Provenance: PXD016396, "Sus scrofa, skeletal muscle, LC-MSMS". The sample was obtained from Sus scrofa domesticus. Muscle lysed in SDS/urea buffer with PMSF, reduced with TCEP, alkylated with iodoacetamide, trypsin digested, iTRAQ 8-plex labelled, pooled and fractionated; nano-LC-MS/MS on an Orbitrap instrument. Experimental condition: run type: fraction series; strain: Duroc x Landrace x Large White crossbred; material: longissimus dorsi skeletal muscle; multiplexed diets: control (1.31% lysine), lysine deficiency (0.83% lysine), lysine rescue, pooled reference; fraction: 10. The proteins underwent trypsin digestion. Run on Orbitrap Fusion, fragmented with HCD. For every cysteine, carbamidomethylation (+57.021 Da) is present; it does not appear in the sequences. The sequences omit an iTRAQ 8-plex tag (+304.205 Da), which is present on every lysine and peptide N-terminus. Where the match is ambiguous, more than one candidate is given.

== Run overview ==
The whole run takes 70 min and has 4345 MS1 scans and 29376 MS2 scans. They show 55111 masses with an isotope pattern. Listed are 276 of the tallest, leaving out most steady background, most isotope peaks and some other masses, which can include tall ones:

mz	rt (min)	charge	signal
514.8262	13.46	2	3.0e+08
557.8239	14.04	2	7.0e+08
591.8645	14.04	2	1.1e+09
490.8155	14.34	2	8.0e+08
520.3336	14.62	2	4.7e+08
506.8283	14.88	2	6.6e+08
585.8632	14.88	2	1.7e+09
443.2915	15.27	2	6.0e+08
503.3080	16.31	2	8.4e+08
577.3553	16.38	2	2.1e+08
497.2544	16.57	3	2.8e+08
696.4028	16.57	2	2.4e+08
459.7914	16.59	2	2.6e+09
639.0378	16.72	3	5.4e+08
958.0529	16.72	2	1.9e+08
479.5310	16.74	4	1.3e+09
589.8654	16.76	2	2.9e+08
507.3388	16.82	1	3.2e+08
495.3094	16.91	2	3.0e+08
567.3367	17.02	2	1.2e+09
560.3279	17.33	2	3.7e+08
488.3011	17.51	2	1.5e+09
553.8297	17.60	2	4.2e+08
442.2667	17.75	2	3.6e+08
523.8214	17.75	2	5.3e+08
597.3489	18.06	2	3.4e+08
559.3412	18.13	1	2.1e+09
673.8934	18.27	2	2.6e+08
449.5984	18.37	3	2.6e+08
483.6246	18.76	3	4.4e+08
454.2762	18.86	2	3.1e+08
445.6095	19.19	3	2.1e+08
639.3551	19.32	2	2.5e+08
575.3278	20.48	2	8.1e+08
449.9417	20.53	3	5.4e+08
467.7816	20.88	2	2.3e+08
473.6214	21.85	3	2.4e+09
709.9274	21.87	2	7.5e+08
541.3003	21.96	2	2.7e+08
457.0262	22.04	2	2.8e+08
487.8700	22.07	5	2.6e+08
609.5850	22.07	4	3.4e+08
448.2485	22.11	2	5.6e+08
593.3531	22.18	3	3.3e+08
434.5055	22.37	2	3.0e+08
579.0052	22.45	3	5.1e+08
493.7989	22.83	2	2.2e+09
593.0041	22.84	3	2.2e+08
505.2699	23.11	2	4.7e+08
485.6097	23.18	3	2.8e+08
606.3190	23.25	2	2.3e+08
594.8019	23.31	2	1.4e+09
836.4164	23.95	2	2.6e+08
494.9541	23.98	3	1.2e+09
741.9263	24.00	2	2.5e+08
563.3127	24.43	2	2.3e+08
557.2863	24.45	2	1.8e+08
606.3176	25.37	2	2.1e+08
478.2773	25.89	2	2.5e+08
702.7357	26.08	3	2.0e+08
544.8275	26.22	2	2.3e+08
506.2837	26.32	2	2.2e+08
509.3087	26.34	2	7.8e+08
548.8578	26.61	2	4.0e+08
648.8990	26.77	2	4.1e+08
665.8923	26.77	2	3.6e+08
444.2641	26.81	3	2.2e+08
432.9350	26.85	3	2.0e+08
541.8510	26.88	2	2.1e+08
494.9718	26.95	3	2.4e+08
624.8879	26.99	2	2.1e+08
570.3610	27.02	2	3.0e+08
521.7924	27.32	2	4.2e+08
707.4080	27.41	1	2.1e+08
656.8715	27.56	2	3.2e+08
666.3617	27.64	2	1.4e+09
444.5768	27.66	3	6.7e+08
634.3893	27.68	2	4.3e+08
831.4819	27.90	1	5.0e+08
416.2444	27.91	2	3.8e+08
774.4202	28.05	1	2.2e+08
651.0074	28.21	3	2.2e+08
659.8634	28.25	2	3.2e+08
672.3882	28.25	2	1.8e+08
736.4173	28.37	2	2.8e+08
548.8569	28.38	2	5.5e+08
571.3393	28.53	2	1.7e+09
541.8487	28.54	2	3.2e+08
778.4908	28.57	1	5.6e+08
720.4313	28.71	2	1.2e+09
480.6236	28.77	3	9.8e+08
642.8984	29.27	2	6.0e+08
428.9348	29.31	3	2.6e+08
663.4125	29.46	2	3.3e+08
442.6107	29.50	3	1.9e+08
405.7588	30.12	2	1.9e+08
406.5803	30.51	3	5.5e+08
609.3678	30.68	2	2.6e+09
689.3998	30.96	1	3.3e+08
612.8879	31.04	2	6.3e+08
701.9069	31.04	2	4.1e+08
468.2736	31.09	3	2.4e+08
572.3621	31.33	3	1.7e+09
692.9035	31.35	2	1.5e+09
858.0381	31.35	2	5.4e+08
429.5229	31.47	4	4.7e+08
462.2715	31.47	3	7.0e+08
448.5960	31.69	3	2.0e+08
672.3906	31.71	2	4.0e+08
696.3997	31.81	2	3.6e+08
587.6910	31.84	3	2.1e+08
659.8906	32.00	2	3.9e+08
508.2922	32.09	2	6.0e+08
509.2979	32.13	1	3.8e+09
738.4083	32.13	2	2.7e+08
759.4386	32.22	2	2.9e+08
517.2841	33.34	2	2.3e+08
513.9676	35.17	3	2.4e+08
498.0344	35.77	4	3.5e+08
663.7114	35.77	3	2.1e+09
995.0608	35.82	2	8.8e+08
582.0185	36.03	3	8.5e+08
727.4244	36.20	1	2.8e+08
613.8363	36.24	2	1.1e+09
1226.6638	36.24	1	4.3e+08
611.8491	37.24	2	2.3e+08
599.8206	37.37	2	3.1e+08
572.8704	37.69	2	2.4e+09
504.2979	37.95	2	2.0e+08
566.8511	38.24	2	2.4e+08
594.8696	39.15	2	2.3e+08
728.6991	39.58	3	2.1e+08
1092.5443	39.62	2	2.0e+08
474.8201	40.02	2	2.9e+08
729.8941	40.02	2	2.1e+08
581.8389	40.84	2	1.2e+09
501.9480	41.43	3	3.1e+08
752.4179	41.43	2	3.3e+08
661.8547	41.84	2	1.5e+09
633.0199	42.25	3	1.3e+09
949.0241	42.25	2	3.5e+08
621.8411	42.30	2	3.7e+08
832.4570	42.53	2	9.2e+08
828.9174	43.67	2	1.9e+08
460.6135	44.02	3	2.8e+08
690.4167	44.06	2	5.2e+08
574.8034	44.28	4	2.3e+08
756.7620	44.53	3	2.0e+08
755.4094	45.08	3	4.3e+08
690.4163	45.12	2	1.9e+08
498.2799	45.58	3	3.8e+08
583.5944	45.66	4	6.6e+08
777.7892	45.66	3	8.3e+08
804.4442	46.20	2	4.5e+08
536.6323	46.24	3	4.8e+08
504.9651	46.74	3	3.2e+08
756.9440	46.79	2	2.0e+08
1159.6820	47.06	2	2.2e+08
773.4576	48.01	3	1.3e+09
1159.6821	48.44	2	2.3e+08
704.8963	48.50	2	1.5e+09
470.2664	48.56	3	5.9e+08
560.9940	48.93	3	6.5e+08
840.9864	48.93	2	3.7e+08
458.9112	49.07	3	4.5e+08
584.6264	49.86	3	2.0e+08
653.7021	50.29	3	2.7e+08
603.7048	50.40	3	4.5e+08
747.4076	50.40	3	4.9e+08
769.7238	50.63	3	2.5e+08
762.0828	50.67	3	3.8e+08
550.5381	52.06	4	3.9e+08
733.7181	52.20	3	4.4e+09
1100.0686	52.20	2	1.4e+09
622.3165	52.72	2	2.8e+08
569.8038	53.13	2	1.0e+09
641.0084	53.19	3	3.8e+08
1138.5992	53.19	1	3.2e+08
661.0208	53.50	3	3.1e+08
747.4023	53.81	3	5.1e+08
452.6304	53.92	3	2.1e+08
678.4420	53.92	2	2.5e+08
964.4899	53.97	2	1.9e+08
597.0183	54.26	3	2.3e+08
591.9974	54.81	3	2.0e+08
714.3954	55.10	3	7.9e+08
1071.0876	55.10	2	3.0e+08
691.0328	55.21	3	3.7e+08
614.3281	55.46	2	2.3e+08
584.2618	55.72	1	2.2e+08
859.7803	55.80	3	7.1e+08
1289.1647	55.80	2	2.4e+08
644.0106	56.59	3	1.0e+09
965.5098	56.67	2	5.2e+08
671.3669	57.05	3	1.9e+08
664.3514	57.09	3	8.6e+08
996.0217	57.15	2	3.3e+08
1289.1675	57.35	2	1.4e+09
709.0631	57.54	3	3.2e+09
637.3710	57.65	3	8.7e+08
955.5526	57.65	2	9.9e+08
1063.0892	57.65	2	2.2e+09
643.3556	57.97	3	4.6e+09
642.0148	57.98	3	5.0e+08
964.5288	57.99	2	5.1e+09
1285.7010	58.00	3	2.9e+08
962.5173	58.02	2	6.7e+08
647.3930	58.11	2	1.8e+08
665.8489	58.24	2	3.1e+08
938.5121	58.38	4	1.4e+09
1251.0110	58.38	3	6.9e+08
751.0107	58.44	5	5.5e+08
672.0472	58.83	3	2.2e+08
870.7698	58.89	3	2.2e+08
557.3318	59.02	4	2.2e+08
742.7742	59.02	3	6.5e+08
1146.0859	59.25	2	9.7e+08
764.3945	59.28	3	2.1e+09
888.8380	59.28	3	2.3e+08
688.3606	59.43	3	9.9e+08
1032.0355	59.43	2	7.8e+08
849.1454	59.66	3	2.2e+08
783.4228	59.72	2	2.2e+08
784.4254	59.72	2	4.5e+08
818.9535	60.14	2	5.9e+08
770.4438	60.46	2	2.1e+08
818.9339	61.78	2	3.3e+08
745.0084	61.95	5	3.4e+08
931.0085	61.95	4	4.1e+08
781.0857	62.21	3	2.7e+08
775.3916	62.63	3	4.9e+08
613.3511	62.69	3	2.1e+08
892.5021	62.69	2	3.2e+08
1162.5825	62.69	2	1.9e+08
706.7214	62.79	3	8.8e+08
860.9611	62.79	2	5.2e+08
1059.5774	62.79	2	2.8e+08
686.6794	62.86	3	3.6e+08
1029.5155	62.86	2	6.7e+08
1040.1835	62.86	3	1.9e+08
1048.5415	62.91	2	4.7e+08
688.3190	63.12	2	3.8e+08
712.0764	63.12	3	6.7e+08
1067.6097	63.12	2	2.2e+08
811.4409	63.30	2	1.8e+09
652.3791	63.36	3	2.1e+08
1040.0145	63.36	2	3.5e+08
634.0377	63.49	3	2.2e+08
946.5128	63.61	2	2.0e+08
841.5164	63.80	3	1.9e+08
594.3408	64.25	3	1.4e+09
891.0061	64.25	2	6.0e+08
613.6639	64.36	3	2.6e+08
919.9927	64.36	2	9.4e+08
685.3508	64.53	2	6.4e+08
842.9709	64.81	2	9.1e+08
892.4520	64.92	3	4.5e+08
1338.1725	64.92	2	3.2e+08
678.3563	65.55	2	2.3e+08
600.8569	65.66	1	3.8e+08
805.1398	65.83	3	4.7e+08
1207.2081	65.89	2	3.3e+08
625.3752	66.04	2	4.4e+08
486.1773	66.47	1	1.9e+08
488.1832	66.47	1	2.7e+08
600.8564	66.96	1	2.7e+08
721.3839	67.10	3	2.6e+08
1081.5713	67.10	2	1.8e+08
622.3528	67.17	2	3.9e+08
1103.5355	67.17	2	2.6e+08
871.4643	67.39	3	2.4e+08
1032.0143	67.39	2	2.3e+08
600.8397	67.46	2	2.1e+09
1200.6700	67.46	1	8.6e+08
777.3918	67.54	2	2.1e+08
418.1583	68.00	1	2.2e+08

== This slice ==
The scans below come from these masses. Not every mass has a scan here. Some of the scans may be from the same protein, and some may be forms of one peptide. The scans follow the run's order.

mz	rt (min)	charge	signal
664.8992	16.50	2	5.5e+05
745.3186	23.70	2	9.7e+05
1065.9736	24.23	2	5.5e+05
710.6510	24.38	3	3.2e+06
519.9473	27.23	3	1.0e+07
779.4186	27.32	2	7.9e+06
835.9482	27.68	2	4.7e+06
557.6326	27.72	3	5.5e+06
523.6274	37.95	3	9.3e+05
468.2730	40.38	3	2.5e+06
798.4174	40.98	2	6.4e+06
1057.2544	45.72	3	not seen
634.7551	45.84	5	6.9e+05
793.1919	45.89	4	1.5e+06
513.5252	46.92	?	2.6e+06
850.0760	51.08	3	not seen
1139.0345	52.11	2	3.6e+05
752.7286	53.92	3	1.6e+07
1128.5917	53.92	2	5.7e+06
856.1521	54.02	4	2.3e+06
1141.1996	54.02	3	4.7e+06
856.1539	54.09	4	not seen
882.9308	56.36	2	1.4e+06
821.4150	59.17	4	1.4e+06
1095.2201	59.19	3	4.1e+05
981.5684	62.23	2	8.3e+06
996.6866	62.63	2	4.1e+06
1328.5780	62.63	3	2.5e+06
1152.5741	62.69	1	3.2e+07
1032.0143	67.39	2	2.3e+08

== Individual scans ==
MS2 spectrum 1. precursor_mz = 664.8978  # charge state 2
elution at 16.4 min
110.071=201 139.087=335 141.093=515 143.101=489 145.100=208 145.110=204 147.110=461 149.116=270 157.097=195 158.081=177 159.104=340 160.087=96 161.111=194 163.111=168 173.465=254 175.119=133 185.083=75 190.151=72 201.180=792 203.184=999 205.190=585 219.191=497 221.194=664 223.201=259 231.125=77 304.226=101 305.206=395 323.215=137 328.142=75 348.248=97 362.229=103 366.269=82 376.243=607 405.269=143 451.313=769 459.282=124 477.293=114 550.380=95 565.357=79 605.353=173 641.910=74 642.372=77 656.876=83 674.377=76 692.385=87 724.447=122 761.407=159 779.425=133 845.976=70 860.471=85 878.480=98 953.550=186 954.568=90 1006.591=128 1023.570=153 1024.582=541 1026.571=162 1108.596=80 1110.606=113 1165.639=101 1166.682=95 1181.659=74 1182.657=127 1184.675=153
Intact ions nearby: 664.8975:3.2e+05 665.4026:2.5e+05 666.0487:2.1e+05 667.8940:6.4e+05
Fragment annotation: a1 = 348.25; b1 = 376.24; y1 = 451.31; b2-H2O = 459.28; b2 = 477.29; y2 = 550.38; b3 = 605.35; b4-H2O = 674.38; b4 = 692.39; y4 = 724.45; b5-H2O = 761.41; b5 = 779.43; b6-H2O = 860.47; b6 = 878.48; y6 = 953.55
Assignment: ATQSSVK
Assignment confidence: 99%

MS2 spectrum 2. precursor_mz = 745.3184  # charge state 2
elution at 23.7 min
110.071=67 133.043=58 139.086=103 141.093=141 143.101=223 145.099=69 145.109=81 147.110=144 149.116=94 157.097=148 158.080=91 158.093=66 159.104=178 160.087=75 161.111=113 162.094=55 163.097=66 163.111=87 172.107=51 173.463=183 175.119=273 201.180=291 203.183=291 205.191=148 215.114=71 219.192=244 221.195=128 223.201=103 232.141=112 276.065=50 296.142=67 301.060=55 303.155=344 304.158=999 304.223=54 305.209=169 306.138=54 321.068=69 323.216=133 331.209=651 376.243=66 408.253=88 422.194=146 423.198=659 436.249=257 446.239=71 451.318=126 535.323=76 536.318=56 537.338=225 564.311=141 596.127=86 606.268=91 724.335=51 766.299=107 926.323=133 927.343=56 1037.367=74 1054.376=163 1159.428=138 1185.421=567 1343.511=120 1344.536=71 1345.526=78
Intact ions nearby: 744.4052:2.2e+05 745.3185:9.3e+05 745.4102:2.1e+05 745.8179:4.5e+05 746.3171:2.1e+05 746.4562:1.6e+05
Fragment annotation: C(cam) immonium = 133.04; y1-NH3 = 158.09; y1 = 175.12; y2-NH3 = 215.11; y2 = 232.14; y3 = 331.21; a1 = 408.25; b1 = 436.25; y4 = 446.24; a2 = 536.32; b2 = 564.31; CCCD internal = 596.13; y5 = 606.27; b3 = 724.34; y6 = 766.30; y7 = 926.32; y8-NH3 = 1037.37; y8 = 1054.38; b6 = 1159.43
Assignment: MQCCCDVGR
Assignment confidence: 99%

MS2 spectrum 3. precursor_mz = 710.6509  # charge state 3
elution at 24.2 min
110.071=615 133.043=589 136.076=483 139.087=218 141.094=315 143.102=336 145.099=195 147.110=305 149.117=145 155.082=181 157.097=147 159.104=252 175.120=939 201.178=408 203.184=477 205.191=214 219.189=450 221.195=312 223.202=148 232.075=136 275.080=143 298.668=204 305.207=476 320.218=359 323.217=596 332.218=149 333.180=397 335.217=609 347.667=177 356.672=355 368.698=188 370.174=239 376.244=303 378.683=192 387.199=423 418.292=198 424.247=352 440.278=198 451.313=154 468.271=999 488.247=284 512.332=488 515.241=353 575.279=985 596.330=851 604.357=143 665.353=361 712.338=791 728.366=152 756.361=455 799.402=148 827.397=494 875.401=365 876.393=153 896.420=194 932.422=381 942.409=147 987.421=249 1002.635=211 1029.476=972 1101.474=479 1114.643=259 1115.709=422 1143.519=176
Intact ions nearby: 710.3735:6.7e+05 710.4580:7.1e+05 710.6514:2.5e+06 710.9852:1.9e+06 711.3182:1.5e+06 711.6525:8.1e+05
Fragment annotation: H immonium = 110.07; C(cam) immonium = 133.04; Y immonium = 136.08; PG internal = 155.08; y1 = 175.12; CA internal = 232.08; CN internal = 275.08; y6-H2O++ = 347.67; y6++ = 356.67; y3-NH3 = 370.17; y3 = 387.20; a1 = 440.28; b1 = 468.27; y4 = 488.25; y9++ = 515.24; y5 = 575.28; b2 = 596.33; y6 = 712.34; a3 = 728.37; b3 = 756.36; a4 = 799.40; b4 = 827.40; y7 = 875.40; y8 = 932.42; y9 = 1029.48; b6 = 1101.47; y10 = 1143.52
Assignment: YQCACNPGYHSTPDR
Assignment confidence: 99%

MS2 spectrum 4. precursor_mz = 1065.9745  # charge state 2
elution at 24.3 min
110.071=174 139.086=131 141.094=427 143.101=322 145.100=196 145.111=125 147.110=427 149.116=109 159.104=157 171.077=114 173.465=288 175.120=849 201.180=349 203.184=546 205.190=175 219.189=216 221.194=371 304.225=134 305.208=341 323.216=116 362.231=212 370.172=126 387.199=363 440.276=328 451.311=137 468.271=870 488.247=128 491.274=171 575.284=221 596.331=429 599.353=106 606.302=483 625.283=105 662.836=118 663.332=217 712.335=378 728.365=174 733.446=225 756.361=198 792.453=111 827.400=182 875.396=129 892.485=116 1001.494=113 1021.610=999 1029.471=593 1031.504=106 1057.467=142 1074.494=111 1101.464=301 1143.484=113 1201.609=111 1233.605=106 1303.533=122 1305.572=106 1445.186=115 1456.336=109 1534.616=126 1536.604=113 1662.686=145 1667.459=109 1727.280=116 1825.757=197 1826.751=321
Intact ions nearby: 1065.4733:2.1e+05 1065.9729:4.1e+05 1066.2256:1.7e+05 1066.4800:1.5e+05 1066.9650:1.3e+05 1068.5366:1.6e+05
Fragment annotation: H immonium = 110.07; y1 = 175.12; y3-NH3 = 370.17; y3 = 387.20; a1 = 440.28; b1 = 468.27; y4 = 488.25; y5 = 575.28; b2 = 596.33; y6 = 712.34; a3 = 728.37; b3 = 756.36; b4 = 827.40; y7 = 875.40; y9 = 1029.47; b6 = 1101.46; y11 = 1303.53; y13 = 1534.62; y14 = 1662.69
Assignment: YQCACNPGYHSTPDR as its M+1 isotope
Assignment confidence: 99%

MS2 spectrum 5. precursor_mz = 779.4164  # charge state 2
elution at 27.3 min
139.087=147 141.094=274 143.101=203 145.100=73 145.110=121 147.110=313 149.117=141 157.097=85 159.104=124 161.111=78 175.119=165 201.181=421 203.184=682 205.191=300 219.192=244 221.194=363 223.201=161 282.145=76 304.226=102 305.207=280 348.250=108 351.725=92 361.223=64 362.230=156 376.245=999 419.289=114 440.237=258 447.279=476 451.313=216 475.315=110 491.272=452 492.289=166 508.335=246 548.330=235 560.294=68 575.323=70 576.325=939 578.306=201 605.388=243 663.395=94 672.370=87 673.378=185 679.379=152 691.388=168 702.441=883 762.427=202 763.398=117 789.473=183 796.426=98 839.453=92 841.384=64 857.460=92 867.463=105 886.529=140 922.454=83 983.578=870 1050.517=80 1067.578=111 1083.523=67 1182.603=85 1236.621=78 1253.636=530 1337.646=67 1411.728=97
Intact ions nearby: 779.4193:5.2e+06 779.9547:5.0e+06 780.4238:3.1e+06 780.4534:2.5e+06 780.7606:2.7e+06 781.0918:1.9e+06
Fragment annotation: y1 = 175.12; b1 = 362.23; y4 = 440.24; b2 = 475.32; y8 = 841.38; y10 = 1083.52
Assignment: GLLEASQDGAHR
Assignment confidence: 90%
Probably mixed in: AAEPPSPPGK (2+), giving y1 = 451.31; y2 = 508.34; b3 = 576.33; y3 = 605.39; b4 = 673.38; y4 = 702.44; y5 = 789.47; b6 = 857.46; y6 = 886.53; y7 = 983.58

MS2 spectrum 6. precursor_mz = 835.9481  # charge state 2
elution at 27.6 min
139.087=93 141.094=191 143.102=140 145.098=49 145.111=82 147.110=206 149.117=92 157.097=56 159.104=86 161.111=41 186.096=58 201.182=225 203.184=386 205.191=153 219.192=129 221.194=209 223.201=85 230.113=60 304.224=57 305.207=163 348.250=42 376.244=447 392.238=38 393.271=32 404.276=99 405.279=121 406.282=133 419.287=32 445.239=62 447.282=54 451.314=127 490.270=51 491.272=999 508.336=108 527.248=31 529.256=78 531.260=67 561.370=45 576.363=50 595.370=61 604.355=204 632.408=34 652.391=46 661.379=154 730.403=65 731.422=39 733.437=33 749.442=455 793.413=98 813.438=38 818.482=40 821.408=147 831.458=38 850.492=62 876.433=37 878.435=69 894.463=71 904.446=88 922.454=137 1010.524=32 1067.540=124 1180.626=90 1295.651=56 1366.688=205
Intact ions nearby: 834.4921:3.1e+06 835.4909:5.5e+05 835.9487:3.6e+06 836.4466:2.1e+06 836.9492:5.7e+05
Fragment annotation: a1 = 348.25; b1 = 376.24; y1 = 451.31; b2 = 491.27; y2 = 508.34; a3 = 576.36; y3 = 595.37; b3 = 604.36; y4 = 652.39; b4 = 661.38; y5-H2O = 731.42; y5 = 749.44; a5 = 793.41; b5 = 821.41; y6 = 850.49; a6 = 894.46; b6-H2O = 904.45; b6 = 922.45; y7 = 1010.52; y8 = 1067.54; y9 = 1180.63; y10 = 1295.65
Assignment: ADIGCTPGSGK
Assignment confidence: 99%

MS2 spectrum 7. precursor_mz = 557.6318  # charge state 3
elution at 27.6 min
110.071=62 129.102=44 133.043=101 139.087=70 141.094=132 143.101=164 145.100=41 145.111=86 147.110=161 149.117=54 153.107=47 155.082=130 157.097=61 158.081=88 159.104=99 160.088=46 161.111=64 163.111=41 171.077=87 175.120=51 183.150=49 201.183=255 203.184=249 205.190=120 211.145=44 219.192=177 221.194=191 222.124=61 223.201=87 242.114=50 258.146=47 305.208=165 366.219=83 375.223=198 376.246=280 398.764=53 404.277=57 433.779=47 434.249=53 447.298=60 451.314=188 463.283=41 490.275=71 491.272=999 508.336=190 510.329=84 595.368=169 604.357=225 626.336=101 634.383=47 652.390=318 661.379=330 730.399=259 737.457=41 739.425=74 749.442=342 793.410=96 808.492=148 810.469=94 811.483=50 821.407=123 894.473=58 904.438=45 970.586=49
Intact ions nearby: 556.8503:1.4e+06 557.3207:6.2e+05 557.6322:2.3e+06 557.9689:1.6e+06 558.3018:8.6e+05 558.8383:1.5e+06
Same neutral mass as scan 6, in a different charge state and at about the same time. The peaks in common include that scan's b3, b4, b5, y1, y2, y3, y4 and y5.
Fragment annotation: C(cam) immonium = 133.04; PG internal = 155.08; PGS internal = 242.11; y5-H2O++ = 366.22; y5++ = 375.22; b1 = 376.25; y1 = 451.31; a2 = 463.28; b2 = 491.27; y2 = 508.34; y3 = 595.37; b3 = 604.36; y4-H2O = 634.38; y4 = 652.39; b4 = 661.38; y5 = 749.44; a5 = 793.41; b5 = 821.41; b6-H2O = 904.44
Assignment: ADIGCTPGSGK
Assignment confidence: 99%

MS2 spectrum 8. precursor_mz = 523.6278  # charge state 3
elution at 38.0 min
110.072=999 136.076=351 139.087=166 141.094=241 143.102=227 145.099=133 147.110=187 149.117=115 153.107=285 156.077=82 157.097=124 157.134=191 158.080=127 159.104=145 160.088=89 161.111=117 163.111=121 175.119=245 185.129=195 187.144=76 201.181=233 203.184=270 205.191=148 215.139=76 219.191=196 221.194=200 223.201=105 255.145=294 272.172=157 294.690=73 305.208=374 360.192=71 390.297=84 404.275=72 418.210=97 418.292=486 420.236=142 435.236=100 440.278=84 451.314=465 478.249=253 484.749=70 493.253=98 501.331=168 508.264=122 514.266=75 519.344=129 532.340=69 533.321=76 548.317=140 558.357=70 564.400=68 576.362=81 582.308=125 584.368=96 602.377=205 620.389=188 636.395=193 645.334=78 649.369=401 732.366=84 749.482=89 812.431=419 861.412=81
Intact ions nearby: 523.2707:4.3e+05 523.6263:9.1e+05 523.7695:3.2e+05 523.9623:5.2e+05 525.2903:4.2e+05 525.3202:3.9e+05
Fragment annotation: H immonium = 110.07; Y immonium = 136.08; y1 = 175.12; y2-NH3 = 255.15; y2 = 272.17; a1 = 390.30; y3-NH3 = 418.21; b1 = 418.29; y3 = 435.24; b2-H2O = 501.33; b2 = 519.34; y4 = 548.32; b3-H2O = 602.38; b3 = 620.39; y5 = 649.37; y6 = 812.43
Assignment: ITTHYTIYPR
Assignment confidence: 99%

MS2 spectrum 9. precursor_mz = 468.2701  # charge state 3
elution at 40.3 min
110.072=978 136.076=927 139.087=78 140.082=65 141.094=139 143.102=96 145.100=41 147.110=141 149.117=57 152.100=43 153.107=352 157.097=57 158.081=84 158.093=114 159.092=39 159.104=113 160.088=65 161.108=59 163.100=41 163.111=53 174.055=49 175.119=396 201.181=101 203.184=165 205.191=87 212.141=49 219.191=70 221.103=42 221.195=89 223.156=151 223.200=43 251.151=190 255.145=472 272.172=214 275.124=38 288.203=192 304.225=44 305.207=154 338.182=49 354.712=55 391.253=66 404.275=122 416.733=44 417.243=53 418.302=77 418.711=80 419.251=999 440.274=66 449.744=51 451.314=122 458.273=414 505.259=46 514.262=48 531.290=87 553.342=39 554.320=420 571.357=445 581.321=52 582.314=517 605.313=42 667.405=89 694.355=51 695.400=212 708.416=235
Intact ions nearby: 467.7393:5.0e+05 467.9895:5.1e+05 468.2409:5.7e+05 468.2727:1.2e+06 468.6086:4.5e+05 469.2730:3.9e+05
Fragment annotation: H immonium = 110.07; Y immonium = 136.08; y1-NH3 = 158.09; y1 = 175.12; LH-CO internal = 223.16; LH internal = 251.15; y2-NH3 = 255.15; y2 = 272.17; HLS internal = 338.18; y6++ = 354.71; b4++ = 416.73; y4 = 458.27; y5-H2O = 553.34; a2 = 554.32; y5 = 571.36; b2 = 582.31; a3 = 667.41; b3 = 695.40; y6 = 708.42
Assignment: NYLHLSVPR
Assignment confidence: 99%

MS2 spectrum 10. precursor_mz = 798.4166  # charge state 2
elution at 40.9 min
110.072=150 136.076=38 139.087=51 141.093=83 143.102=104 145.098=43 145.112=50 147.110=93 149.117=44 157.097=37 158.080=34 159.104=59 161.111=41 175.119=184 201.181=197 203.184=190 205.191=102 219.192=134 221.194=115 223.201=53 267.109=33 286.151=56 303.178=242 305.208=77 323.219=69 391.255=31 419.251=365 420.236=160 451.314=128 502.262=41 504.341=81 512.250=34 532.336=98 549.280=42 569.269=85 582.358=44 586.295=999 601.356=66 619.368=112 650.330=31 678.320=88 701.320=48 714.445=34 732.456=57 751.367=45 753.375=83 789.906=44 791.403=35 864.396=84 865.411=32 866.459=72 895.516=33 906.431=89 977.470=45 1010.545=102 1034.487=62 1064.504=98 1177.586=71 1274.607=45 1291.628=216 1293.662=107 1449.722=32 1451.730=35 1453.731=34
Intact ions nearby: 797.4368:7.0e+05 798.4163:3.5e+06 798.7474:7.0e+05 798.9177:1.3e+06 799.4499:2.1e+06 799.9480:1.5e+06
Fragment annotation: Y immonium = 136.08; y1 = 175.12; y2-NH3 = 286.15; y2 = 303.18; a1 = 391.26; b1 = 419.25; a2 = 504.34; y4-NH3 = 512.25; b2 = 532.34; y5-NH3 = 569.27; y5 = 586.30; b3-H2O = 601.36; b3 = 619.37; y6 = 701.32; b4-H2O = 714.45; b4 = 732.46; parent-NH3++ = 789.91; b5 = 895.52; y8 = 977.47; b6 = 1010.55; y9 = 1064.50; y10 = 1177.59; b9 = 1293.66
Assignment: NLSIYDGPEQR
Assignment confidence: 99%

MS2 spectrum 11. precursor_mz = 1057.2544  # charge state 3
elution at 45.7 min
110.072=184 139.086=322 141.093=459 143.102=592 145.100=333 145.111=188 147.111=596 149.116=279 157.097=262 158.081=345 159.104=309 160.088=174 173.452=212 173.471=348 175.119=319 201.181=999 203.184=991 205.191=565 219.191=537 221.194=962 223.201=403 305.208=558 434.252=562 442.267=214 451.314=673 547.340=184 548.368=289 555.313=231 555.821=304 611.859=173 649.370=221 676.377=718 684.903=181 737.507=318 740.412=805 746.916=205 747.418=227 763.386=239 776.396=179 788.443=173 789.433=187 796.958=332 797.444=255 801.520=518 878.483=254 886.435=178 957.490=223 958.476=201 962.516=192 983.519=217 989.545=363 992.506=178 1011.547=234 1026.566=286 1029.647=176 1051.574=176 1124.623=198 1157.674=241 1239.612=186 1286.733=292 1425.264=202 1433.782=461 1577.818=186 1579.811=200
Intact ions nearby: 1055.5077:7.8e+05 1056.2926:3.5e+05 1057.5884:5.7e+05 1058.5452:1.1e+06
Fragment annotation: cleaved tag = 305.21; y1 = 451.31; y2 = 548.37; b4++ = 555.31; b5++ = 611.86; b6++ = 676.38; b1 = 737.51; b7++ = 740.41; b8-NH3++ = 788.44; y10++ = 789.43; b8++ = 796.96; y4 = 801.52; b9++ = 878.48; y6 = 1029.65; parent-NH3+++ = 1051.57; y7 = 1157.67; y8 = 1286.73; y10 = 1577.82
Assignment: KNEELEQLYQEQEVPRPK
Assignment confidence: 99%

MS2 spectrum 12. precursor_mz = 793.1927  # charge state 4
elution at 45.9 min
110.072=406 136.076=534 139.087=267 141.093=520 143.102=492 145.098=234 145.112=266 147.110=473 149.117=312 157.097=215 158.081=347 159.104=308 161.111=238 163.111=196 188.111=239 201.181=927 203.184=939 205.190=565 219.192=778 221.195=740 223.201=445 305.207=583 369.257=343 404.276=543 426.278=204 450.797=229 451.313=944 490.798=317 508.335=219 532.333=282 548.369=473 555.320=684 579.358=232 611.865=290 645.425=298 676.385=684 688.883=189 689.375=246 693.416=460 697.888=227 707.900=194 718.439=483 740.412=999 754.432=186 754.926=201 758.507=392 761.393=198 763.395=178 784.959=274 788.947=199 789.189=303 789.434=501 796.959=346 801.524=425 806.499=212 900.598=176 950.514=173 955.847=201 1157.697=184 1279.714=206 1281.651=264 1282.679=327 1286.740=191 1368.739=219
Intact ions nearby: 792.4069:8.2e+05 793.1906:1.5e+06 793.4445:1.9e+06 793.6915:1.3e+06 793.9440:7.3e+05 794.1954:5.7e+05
Same neutral mass as scan 11, in a different charge state and at about the same time. Recurring here: scan 11's b7++, b8++, y1, y2, y4, y7, y8 and y10++.
Fragment annotation: Y immonium = 136.08; b1++ = 369.26; b2++ = 426.28; y5++ = 450.80; y1 = 451.31; b3++ = 490.80; y2 = 548.37; b4++ = 555.32; y7++ = 579.36; b5++ = 611.87; b6++ = 676.39; y9++ = 707.90; b7++ = 740.41; parent-NH3++++ = 788.95; y10++ = 789.43; b8++ = 796.96; y4 = 801.52; y5 = 900.60; y7 = 1157.70; y8 = 1286.74
Assignment: KNEELEQLYQEQEVPRPK
Assignment confidence: 99%

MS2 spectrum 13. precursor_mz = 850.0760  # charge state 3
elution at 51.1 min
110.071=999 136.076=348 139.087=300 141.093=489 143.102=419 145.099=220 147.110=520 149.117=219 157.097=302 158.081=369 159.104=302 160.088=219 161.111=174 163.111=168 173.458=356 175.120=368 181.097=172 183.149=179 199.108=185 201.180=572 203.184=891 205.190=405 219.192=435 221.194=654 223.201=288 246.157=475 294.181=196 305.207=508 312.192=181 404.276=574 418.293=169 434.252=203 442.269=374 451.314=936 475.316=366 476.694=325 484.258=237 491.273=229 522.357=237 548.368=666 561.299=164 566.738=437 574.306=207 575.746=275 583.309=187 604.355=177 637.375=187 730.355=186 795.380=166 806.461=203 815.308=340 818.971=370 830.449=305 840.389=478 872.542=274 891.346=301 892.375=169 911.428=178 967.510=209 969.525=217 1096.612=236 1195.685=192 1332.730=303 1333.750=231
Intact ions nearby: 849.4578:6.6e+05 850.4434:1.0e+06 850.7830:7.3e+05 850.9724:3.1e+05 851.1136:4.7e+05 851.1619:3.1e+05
Fragment annotation: Y immonium = 136.08; b1 = 434.25; y1 = 451.31; b2 = 491.27; y2 = 522.36; b3 = 604.36; y3 = 637.38; b5 = 806.46; b6 = 969.53
Assignment: EGITTYFSGNCTM(ox)EDAK
Assignment confidence: 90%

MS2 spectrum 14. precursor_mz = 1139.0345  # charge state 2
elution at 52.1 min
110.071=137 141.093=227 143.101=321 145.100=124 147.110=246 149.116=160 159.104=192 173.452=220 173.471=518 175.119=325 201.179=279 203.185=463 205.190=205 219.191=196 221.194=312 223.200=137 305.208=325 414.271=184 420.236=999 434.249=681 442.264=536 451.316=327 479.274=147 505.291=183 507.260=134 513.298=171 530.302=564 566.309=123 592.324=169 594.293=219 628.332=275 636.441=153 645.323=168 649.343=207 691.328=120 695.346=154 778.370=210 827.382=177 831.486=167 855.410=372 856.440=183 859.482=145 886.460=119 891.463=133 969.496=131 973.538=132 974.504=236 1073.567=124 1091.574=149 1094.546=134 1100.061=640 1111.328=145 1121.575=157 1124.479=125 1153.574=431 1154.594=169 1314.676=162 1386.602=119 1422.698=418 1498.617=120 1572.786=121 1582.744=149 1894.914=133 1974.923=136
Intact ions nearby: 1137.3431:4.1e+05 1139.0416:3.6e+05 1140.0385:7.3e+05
Fragment annotation: y1 = 175.12; b1 = 420.24; a2 = 479.27; b2 = 507.26; a3 = 566.31; b3 = 594.29; PGDYVL internal = 645.32; y6 = 691.33; b4 = 695.35; y7 = 778.37; y8 = 891.46; b8 = 1124.48; y10 = 1153.57; b10 = 1386.60; y13 = 1422.70; y14 = 1582.74
Assignment: DSSTCPGDYVLSVSENSR
Assignment confidence: 99%

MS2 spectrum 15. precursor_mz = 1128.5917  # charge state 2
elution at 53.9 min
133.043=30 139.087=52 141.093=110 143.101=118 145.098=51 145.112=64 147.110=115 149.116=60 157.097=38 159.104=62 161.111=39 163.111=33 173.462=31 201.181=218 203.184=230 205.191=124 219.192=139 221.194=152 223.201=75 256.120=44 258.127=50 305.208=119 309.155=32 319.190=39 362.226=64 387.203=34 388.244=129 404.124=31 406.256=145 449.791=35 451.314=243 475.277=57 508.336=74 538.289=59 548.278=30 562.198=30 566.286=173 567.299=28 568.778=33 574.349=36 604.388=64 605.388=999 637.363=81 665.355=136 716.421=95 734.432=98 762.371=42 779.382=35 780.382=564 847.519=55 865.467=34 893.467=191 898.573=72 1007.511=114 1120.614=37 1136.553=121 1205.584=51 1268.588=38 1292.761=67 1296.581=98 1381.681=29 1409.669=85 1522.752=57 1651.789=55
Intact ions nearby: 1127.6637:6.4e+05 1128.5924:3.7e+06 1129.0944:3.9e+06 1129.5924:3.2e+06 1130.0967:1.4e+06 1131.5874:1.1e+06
Fragment annotation: C(cam) immonium = 133.04; CLL internal = 387.20; NEC internal = 404.12; b1 = 406.26; y1 = 451.31; y2 = 508.34; a2 = 538.29; b2-H2O = 548.28; b2 = 566.29; y3 = 605.39; a3 = 637.36; b3 = 665.36; y4-H2O = 716.42; y4 = 734.43; b4-H2O = 762.37; b4 = 780.38; y5 = 847.52; a5 = 865.47; b5 = 893.47; b6 = 1007.51; y7 = 1120.61; b7 = 1136.55; a8 = 1268.59; b8 = 1296.58; b9 = 1409.67; b10 = 1522.75; b11 = 1651.79
Assignment: TCVDINECLLEPGK
Assignment confidence: 99%

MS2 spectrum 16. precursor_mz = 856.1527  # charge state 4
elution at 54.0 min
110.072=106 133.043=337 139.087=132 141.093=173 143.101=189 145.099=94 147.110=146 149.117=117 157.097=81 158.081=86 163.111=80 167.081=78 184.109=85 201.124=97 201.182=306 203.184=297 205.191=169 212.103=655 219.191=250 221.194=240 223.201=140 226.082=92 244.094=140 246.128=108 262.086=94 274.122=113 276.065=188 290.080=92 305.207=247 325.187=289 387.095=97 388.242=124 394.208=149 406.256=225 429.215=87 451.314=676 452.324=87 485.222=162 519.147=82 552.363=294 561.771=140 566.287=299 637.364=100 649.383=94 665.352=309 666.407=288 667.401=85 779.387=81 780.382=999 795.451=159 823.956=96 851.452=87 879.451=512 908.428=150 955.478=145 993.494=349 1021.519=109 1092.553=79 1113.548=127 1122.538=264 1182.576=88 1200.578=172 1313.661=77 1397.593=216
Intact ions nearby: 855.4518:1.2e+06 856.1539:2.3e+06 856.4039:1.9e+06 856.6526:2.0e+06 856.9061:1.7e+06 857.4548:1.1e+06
Fragment annotation: C(cam) immonium = 133.04; NP-CO internal = 184.11; LS internal = 201.12; NP internal = 212.10; IC-CO internal = 246.13; TC internal = 262.09; IC internal = 274.12; CD internal = 276.07; EC internal = 290.08; LNP internal = 325.19; b1 = 406.26; y1 = 451.31; NECD internal = 519.15; y2 = 552.36; b2 = 566.29; a3 = 637.36; y3-NH3 = 649.38; b3 = 665.35; y3 = 666.41; b4 = 780.38; y4 = 795.45; a5 = 851.45; b5 = 879.45; y5 = 955.48; b6 = 993.49; y7 = 1113.55; b7 = 1122.54; y8-H2O = 1182.58; y8 = 1200.58; y9 = 1313.66; b9 = 1397.59
Assignment: TCVDVNECDLNPNICLSGTCENTK
Assignment confidence: 99%

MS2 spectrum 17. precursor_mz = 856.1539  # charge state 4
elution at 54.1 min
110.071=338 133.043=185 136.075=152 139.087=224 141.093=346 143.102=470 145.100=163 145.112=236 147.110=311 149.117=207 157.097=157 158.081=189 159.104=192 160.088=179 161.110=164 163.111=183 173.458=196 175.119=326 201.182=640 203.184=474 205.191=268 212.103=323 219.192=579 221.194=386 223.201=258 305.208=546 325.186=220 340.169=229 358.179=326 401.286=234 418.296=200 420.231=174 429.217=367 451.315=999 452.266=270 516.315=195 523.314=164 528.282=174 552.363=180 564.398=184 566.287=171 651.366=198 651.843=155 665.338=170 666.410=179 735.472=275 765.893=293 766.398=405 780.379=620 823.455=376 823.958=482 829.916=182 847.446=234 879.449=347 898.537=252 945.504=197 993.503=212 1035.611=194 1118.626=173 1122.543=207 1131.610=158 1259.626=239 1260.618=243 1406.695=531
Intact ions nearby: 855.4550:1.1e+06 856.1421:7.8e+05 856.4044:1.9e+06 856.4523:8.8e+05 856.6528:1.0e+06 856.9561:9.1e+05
The same precursor as scan 16 and at about the same time. Recurring here: that scan's b2, b4, b5, b6, b7, y1, y2 and y3.
Fragment annotation: C(cam) immonium = 133.04; y1 = 451.32; y2 = 552.36; b2 = 566.29; y3 = 666.41; b4 = 780.38; b5 = 879.45; b6 = 993.50; b7 = 1122.54
Assignment: TCVDVNECDLNPNICLSGTCENTK
Assignment confidence: 90%

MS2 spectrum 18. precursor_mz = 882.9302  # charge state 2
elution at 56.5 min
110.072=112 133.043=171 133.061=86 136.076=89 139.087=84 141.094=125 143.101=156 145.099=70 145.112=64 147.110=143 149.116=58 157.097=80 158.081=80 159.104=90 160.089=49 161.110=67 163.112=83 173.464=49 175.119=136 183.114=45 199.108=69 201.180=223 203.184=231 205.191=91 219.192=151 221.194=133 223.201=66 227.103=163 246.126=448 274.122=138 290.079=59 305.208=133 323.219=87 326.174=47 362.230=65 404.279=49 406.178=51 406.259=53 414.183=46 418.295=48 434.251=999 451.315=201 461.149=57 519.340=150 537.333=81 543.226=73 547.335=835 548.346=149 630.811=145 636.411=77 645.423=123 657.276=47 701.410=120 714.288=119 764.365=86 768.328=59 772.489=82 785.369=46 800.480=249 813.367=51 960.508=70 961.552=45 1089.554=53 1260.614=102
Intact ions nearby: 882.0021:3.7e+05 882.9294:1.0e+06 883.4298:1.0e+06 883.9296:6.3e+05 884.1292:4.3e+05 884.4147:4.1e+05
Fragment annotation: C(cam) immonium = 133.04; y1 = 133.06; y3 = 406.18; a1 = 406.26; b1 = 434.25; a2 = 519.34; b2 = 547.34; b4 = 701.41; b5 = 800.48; b6 = 960.51; b7 = 1089.55; b9 = 1260.61
Assignment: EIPGVCENGVCIN
Assignment confidence: 99%

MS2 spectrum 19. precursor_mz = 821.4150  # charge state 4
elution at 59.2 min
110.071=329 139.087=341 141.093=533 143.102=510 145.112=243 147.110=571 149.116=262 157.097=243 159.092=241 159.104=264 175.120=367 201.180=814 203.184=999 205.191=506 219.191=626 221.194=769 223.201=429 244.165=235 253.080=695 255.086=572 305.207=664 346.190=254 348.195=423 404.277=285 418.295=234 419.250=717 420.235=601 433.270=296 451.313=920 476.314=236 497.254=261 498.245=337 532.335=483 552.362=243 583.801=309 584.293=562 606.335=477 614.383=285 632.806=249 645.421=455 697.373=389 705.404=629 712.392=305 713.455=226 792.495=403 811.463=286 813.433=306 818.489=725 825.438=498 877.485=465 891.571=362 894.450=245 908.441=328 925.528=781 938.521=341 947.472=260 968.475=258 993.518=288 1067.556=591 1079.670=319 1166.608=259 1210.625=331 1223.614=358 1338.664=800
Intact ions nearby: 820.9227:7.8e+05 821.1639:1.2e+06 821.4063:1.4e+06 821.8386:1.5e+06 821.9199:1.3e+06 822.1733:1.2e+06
Fragment annotation: y1 = 451.31; a3 = 532.34; y2 = 552.36; y3 = 712.39; y4 = 811.46; b6 = 968.48; b7 = 1067.56; b8 = 1166.61
Assignment: TGPCFTVVSNQMCQGQLSGIVCTK as its M+2 isotope
Assignment confidence: 80%

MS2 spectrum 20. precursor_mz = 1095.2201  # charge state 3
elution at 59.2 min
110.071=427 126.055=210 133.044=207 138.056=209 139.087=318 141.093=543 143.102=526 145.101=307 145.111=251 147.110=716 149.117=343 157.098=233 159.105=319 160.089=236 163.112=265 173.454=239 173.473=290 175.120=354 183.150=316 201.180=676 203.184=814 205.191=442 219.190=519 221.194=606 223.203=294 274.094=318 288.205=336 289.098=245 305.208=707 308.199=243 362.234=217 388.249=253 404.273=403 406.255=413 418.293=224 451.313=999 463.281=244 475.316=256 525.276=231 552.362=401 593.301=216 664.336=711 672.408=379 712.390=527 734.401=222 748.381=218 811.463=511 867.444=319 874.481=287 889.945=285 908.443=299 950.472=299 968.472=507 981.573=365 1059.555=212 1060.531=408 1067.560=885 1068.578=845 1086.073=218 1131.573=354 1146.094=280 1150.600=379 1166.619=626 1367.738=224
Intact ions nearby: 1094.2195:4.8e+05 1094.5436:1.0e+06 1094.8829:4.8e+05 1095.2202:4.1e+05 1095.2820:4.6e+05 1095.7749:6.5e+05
Fragment annotation: C(cam) immonium = 133.04; b1 = 406.26; y1 = 451.31; b2 = 463.28; y2 = 552.36; y3 = 712.39; y4 = 811.46; b5 = 867.44; b6-H2O = 950.47; b6 = 968.47; y6 = 981.57; b7 = 1067.56; b8 = 1166.62
Assignment: TGPCFTVVSNQMCQGQLSGIVCTK as its M+3 isotope
Assignment confidence: 80%
Next best: TGPCFTVVSNQMCQGQ(deam)LSGIVCTK as its M+2 isotope, 5%
The 1 Da shift has two readings: isotope or deamidation.

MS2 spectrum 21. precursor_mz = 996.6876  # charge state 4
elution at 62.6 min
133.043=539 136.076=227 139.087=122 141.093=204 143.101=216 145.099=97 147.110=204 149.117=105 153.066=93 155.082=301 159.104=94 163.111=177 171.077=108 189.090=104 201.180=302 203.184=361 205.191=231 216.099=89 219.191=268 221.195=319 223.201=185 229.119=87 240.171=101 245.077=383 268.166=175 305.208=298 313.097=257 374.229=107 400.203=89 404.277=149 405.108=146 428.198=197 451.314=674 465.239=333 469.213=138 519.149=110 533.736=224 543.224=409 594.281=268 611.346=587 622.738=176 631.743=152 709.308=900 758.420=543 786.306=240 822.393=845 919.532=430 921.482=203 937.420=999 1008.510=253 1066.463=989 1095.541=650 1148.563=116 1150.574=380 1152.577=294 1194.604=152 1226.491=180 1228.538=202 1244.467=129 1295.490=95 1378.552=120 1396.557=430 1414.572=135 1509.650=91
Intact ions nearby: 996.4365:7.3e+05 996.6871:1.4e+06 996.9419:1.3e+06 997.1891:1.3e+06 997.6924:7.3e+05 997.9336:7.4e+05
Fragment annotation: C(cam) immonium = 133.04; Y immonium = 136.08; PG internal = 155.08; TN internal = 216.10; DI internal = 229.12; ED internal = 245.08; IPG internal = 268.17; DEC internal = 405.11; y1 = 451.31; b1 = 465.24; PGICD internal = 543.22; b2 = 594.28; y2 = 611.35; b3 = 709.31; y3 = 758.42; b4 = 822.39; y4 = 921.48; b5 = 937.42; y5 = 1008.51; b6 = 1066.46; y6 = 1095.54; y7 = 1194.60; b7 = 1226.49; y19++ = 1228.54; b9-H2O = 1396.56; b9 = 1414.57; b10-H2O = 1509.65
Assignment: CEDIDECSTIPGICDGGECTNTVSSYFCK as its M+1 isotope
Assignment confidence: 95%

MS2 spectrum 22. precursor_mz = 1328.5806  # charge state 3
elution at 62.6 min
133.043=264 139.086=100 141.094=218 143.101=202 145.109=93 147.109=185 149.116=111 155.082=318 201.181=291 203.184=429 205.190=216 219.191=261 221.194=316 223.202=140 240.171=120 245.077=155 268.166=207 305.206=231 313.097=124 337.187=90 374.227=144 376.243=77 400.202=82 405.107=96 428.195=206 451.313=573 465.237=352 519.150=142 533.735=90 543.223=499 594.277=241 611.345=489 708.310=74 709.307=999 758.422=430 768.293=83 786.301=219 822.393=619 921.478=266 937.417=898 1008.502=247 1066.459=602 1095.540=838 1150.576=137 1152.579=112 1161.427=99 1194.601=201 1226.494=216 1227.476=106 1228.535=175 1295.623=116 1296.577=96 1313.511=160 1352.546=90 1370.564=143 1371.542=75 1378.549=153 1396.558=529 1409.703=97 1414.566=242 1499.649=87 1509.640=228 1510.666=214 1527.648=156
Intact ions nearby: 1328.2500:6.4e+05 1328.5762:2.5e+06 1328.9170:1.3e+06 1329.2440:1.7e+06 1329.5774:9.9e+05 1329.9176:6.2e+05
Fragment annotation: C(cam) immonium = 133.04; PG internal = 155.08; ED internal = 245.08; IPG internal = 268.17; DEC internal = 405.11; PGIC internal = 428.20; y1 = 451.31; b1 = 465.24; PGICD internal = 543.22; b2 = 594.28; y2 = 611.35; b3 = 709.31; y3 = 758.42; b4 = 822.39; y4 = 921.48; b5 = 937.42; y5 = 1008.50; b6 = 1066.46; y6 = 1095.54; y7 = 1194.60; b7 = 1226.49; y19++ = 1228.54; b8 = 1313.51; b9-H2O = 1396.56; y9 = 1409.70; b9 = 1414.57; a10 = 1499.65; b10-H2O = 1509.64; b10 = 1527.65
Assignment: CEDIDECSTIPGICDGGECTNTVSSYFCK as its M+1 isotope
Assignment confidence: 99%

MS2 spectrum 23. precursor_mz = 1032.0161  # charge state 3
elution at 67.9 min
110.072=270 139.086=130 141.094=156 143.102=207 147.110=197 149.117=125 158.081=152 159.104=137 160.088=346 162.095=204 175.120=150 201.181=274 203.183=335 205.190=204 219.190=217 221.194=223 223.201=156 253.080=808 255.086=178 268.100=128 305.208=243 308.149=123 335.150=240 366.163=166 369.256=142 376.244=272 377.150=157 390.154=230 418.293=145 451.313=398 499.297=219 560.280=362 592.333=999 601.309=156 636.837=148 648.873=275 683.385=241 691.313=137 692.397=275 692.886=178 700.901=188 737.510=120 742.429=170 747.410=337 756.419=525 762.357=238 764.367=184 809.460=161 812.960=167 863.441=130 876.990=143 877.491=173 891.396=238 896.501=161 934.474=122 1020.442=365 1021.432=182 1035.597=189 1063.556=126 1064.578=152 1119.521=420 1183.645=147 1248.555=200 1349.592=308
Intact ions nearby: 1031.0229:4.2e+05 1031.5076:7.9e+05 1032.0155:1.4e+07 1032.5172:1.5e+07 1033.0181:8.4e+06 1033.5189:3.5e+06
Fragment annotation: no ion series assigned
Assignment: no reliable match

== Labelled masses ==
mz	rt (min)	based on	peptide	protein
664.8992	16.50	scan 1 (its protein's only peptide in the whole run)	ATQSSVK	TGFBI (rests on one peptide)
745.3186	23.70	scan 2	MQCCCDVGR	FBN1
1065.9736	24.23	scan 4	YQCACNPGYHSTPDR as its M+1 isotope	a variant or close relative of FBN1
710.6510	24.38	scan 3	YQCACNPGYHSTPDR	a variant or close relative of FBN1
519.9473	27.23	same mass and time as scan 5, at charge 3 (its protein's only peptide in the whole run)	GLLEASQDGAHR	HHATL (rests on one peptide)
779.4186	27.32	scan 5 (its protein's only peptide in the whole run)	GLLEASQDGAHR	HHATL (rests on one peptide)
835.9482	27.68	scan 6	ADIGCTPGSGK	C3
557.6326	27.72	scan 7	ADIGCTPGSGK	C3
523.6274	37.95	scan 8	ITTHYTIYPR	ETFDH
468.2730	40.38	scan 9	NYLHLSVPR	a variant or close relative of C3
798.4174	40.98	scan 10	NLSIYDGPEQR	ETFDH
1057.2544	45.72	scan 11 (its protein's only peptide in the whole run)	KNEELEQLYQEQEVPRPK	PNPO (rests on one peptide)
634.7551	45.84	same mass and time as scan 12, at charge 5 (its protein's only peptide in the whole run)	KNEELEQLYQEQEVPRPK	PNPO (rests on one peptide)
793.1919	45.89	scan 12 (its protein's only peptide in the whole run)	KNEELEQLYQEQEVPRPK	PNPO (rests on one peptide)
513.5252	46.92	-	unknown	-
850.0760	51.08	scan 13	EGITTYFSGNCTM(ox)EDAK	Dipeptidyl peptidase 3 (A0A8D1RQQ5)
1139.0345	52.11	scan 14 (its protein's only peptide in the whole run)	DSSTCPGDYVLSVSENSR	CRKL (rests on one peptide)
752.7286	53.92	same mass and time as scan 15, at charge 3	TCVDINECLLEPGK	FBN1
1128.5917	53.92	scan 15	TCVDINECLLEPGK	FBN1
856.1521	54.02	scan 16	TCVDVNECDLNPNICLSGTCENTK	FBN1
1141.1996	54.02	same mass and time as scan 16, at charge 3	TCVDVNECDLNPNICLSGTCENTK	FBN1
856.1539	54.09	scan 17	TCVDVNECDLNPNICLSGTCENTK	FBN1
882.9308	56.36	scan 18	EIPGVCENGVCIN	FBN1
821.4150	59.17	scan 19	TGPCFTVVSNQMCQGQLSGIVCTK as its M+2 isotope (uncertain)	FBN1, if the peptide is right
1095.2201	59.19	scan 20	TGPCFTVVSNQMCQGQLSGIVCTK as its M+3 isotope (uncertain)	FBN1
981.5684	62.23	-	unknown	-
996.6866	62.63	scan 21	CEDIDECSTIPGICDGGECTNTVSSYFCK as its M+1 isotope	FBN1
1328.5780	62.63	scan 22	CEDIDECSTIPGICDGGECTNTVSSYFCK as its M+1 isotope	FBN1
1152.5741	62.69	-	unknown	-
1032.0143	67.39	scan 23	unknown	-

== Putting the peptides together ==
- Scans 2, 3, 4, 15, 16, 17, 18, 20, 21 and 22: 7 peptides of Fibrillin-1 (FBN1, Q9TV36) or of its close relatives. Scan 19 may belong here too.
- Scans 6, 7 and 9: 2 peptides of Complement C3 (C3, P01025) or of its close relatives.
- Scans 8 and 10: 2 peptides of Electron transfer flavoprotein-ubiquinone oxidoreductase, mitochondrial (ETFDH, P55931). These scans cover residues 42-51 and 549-559 of its 617 residues.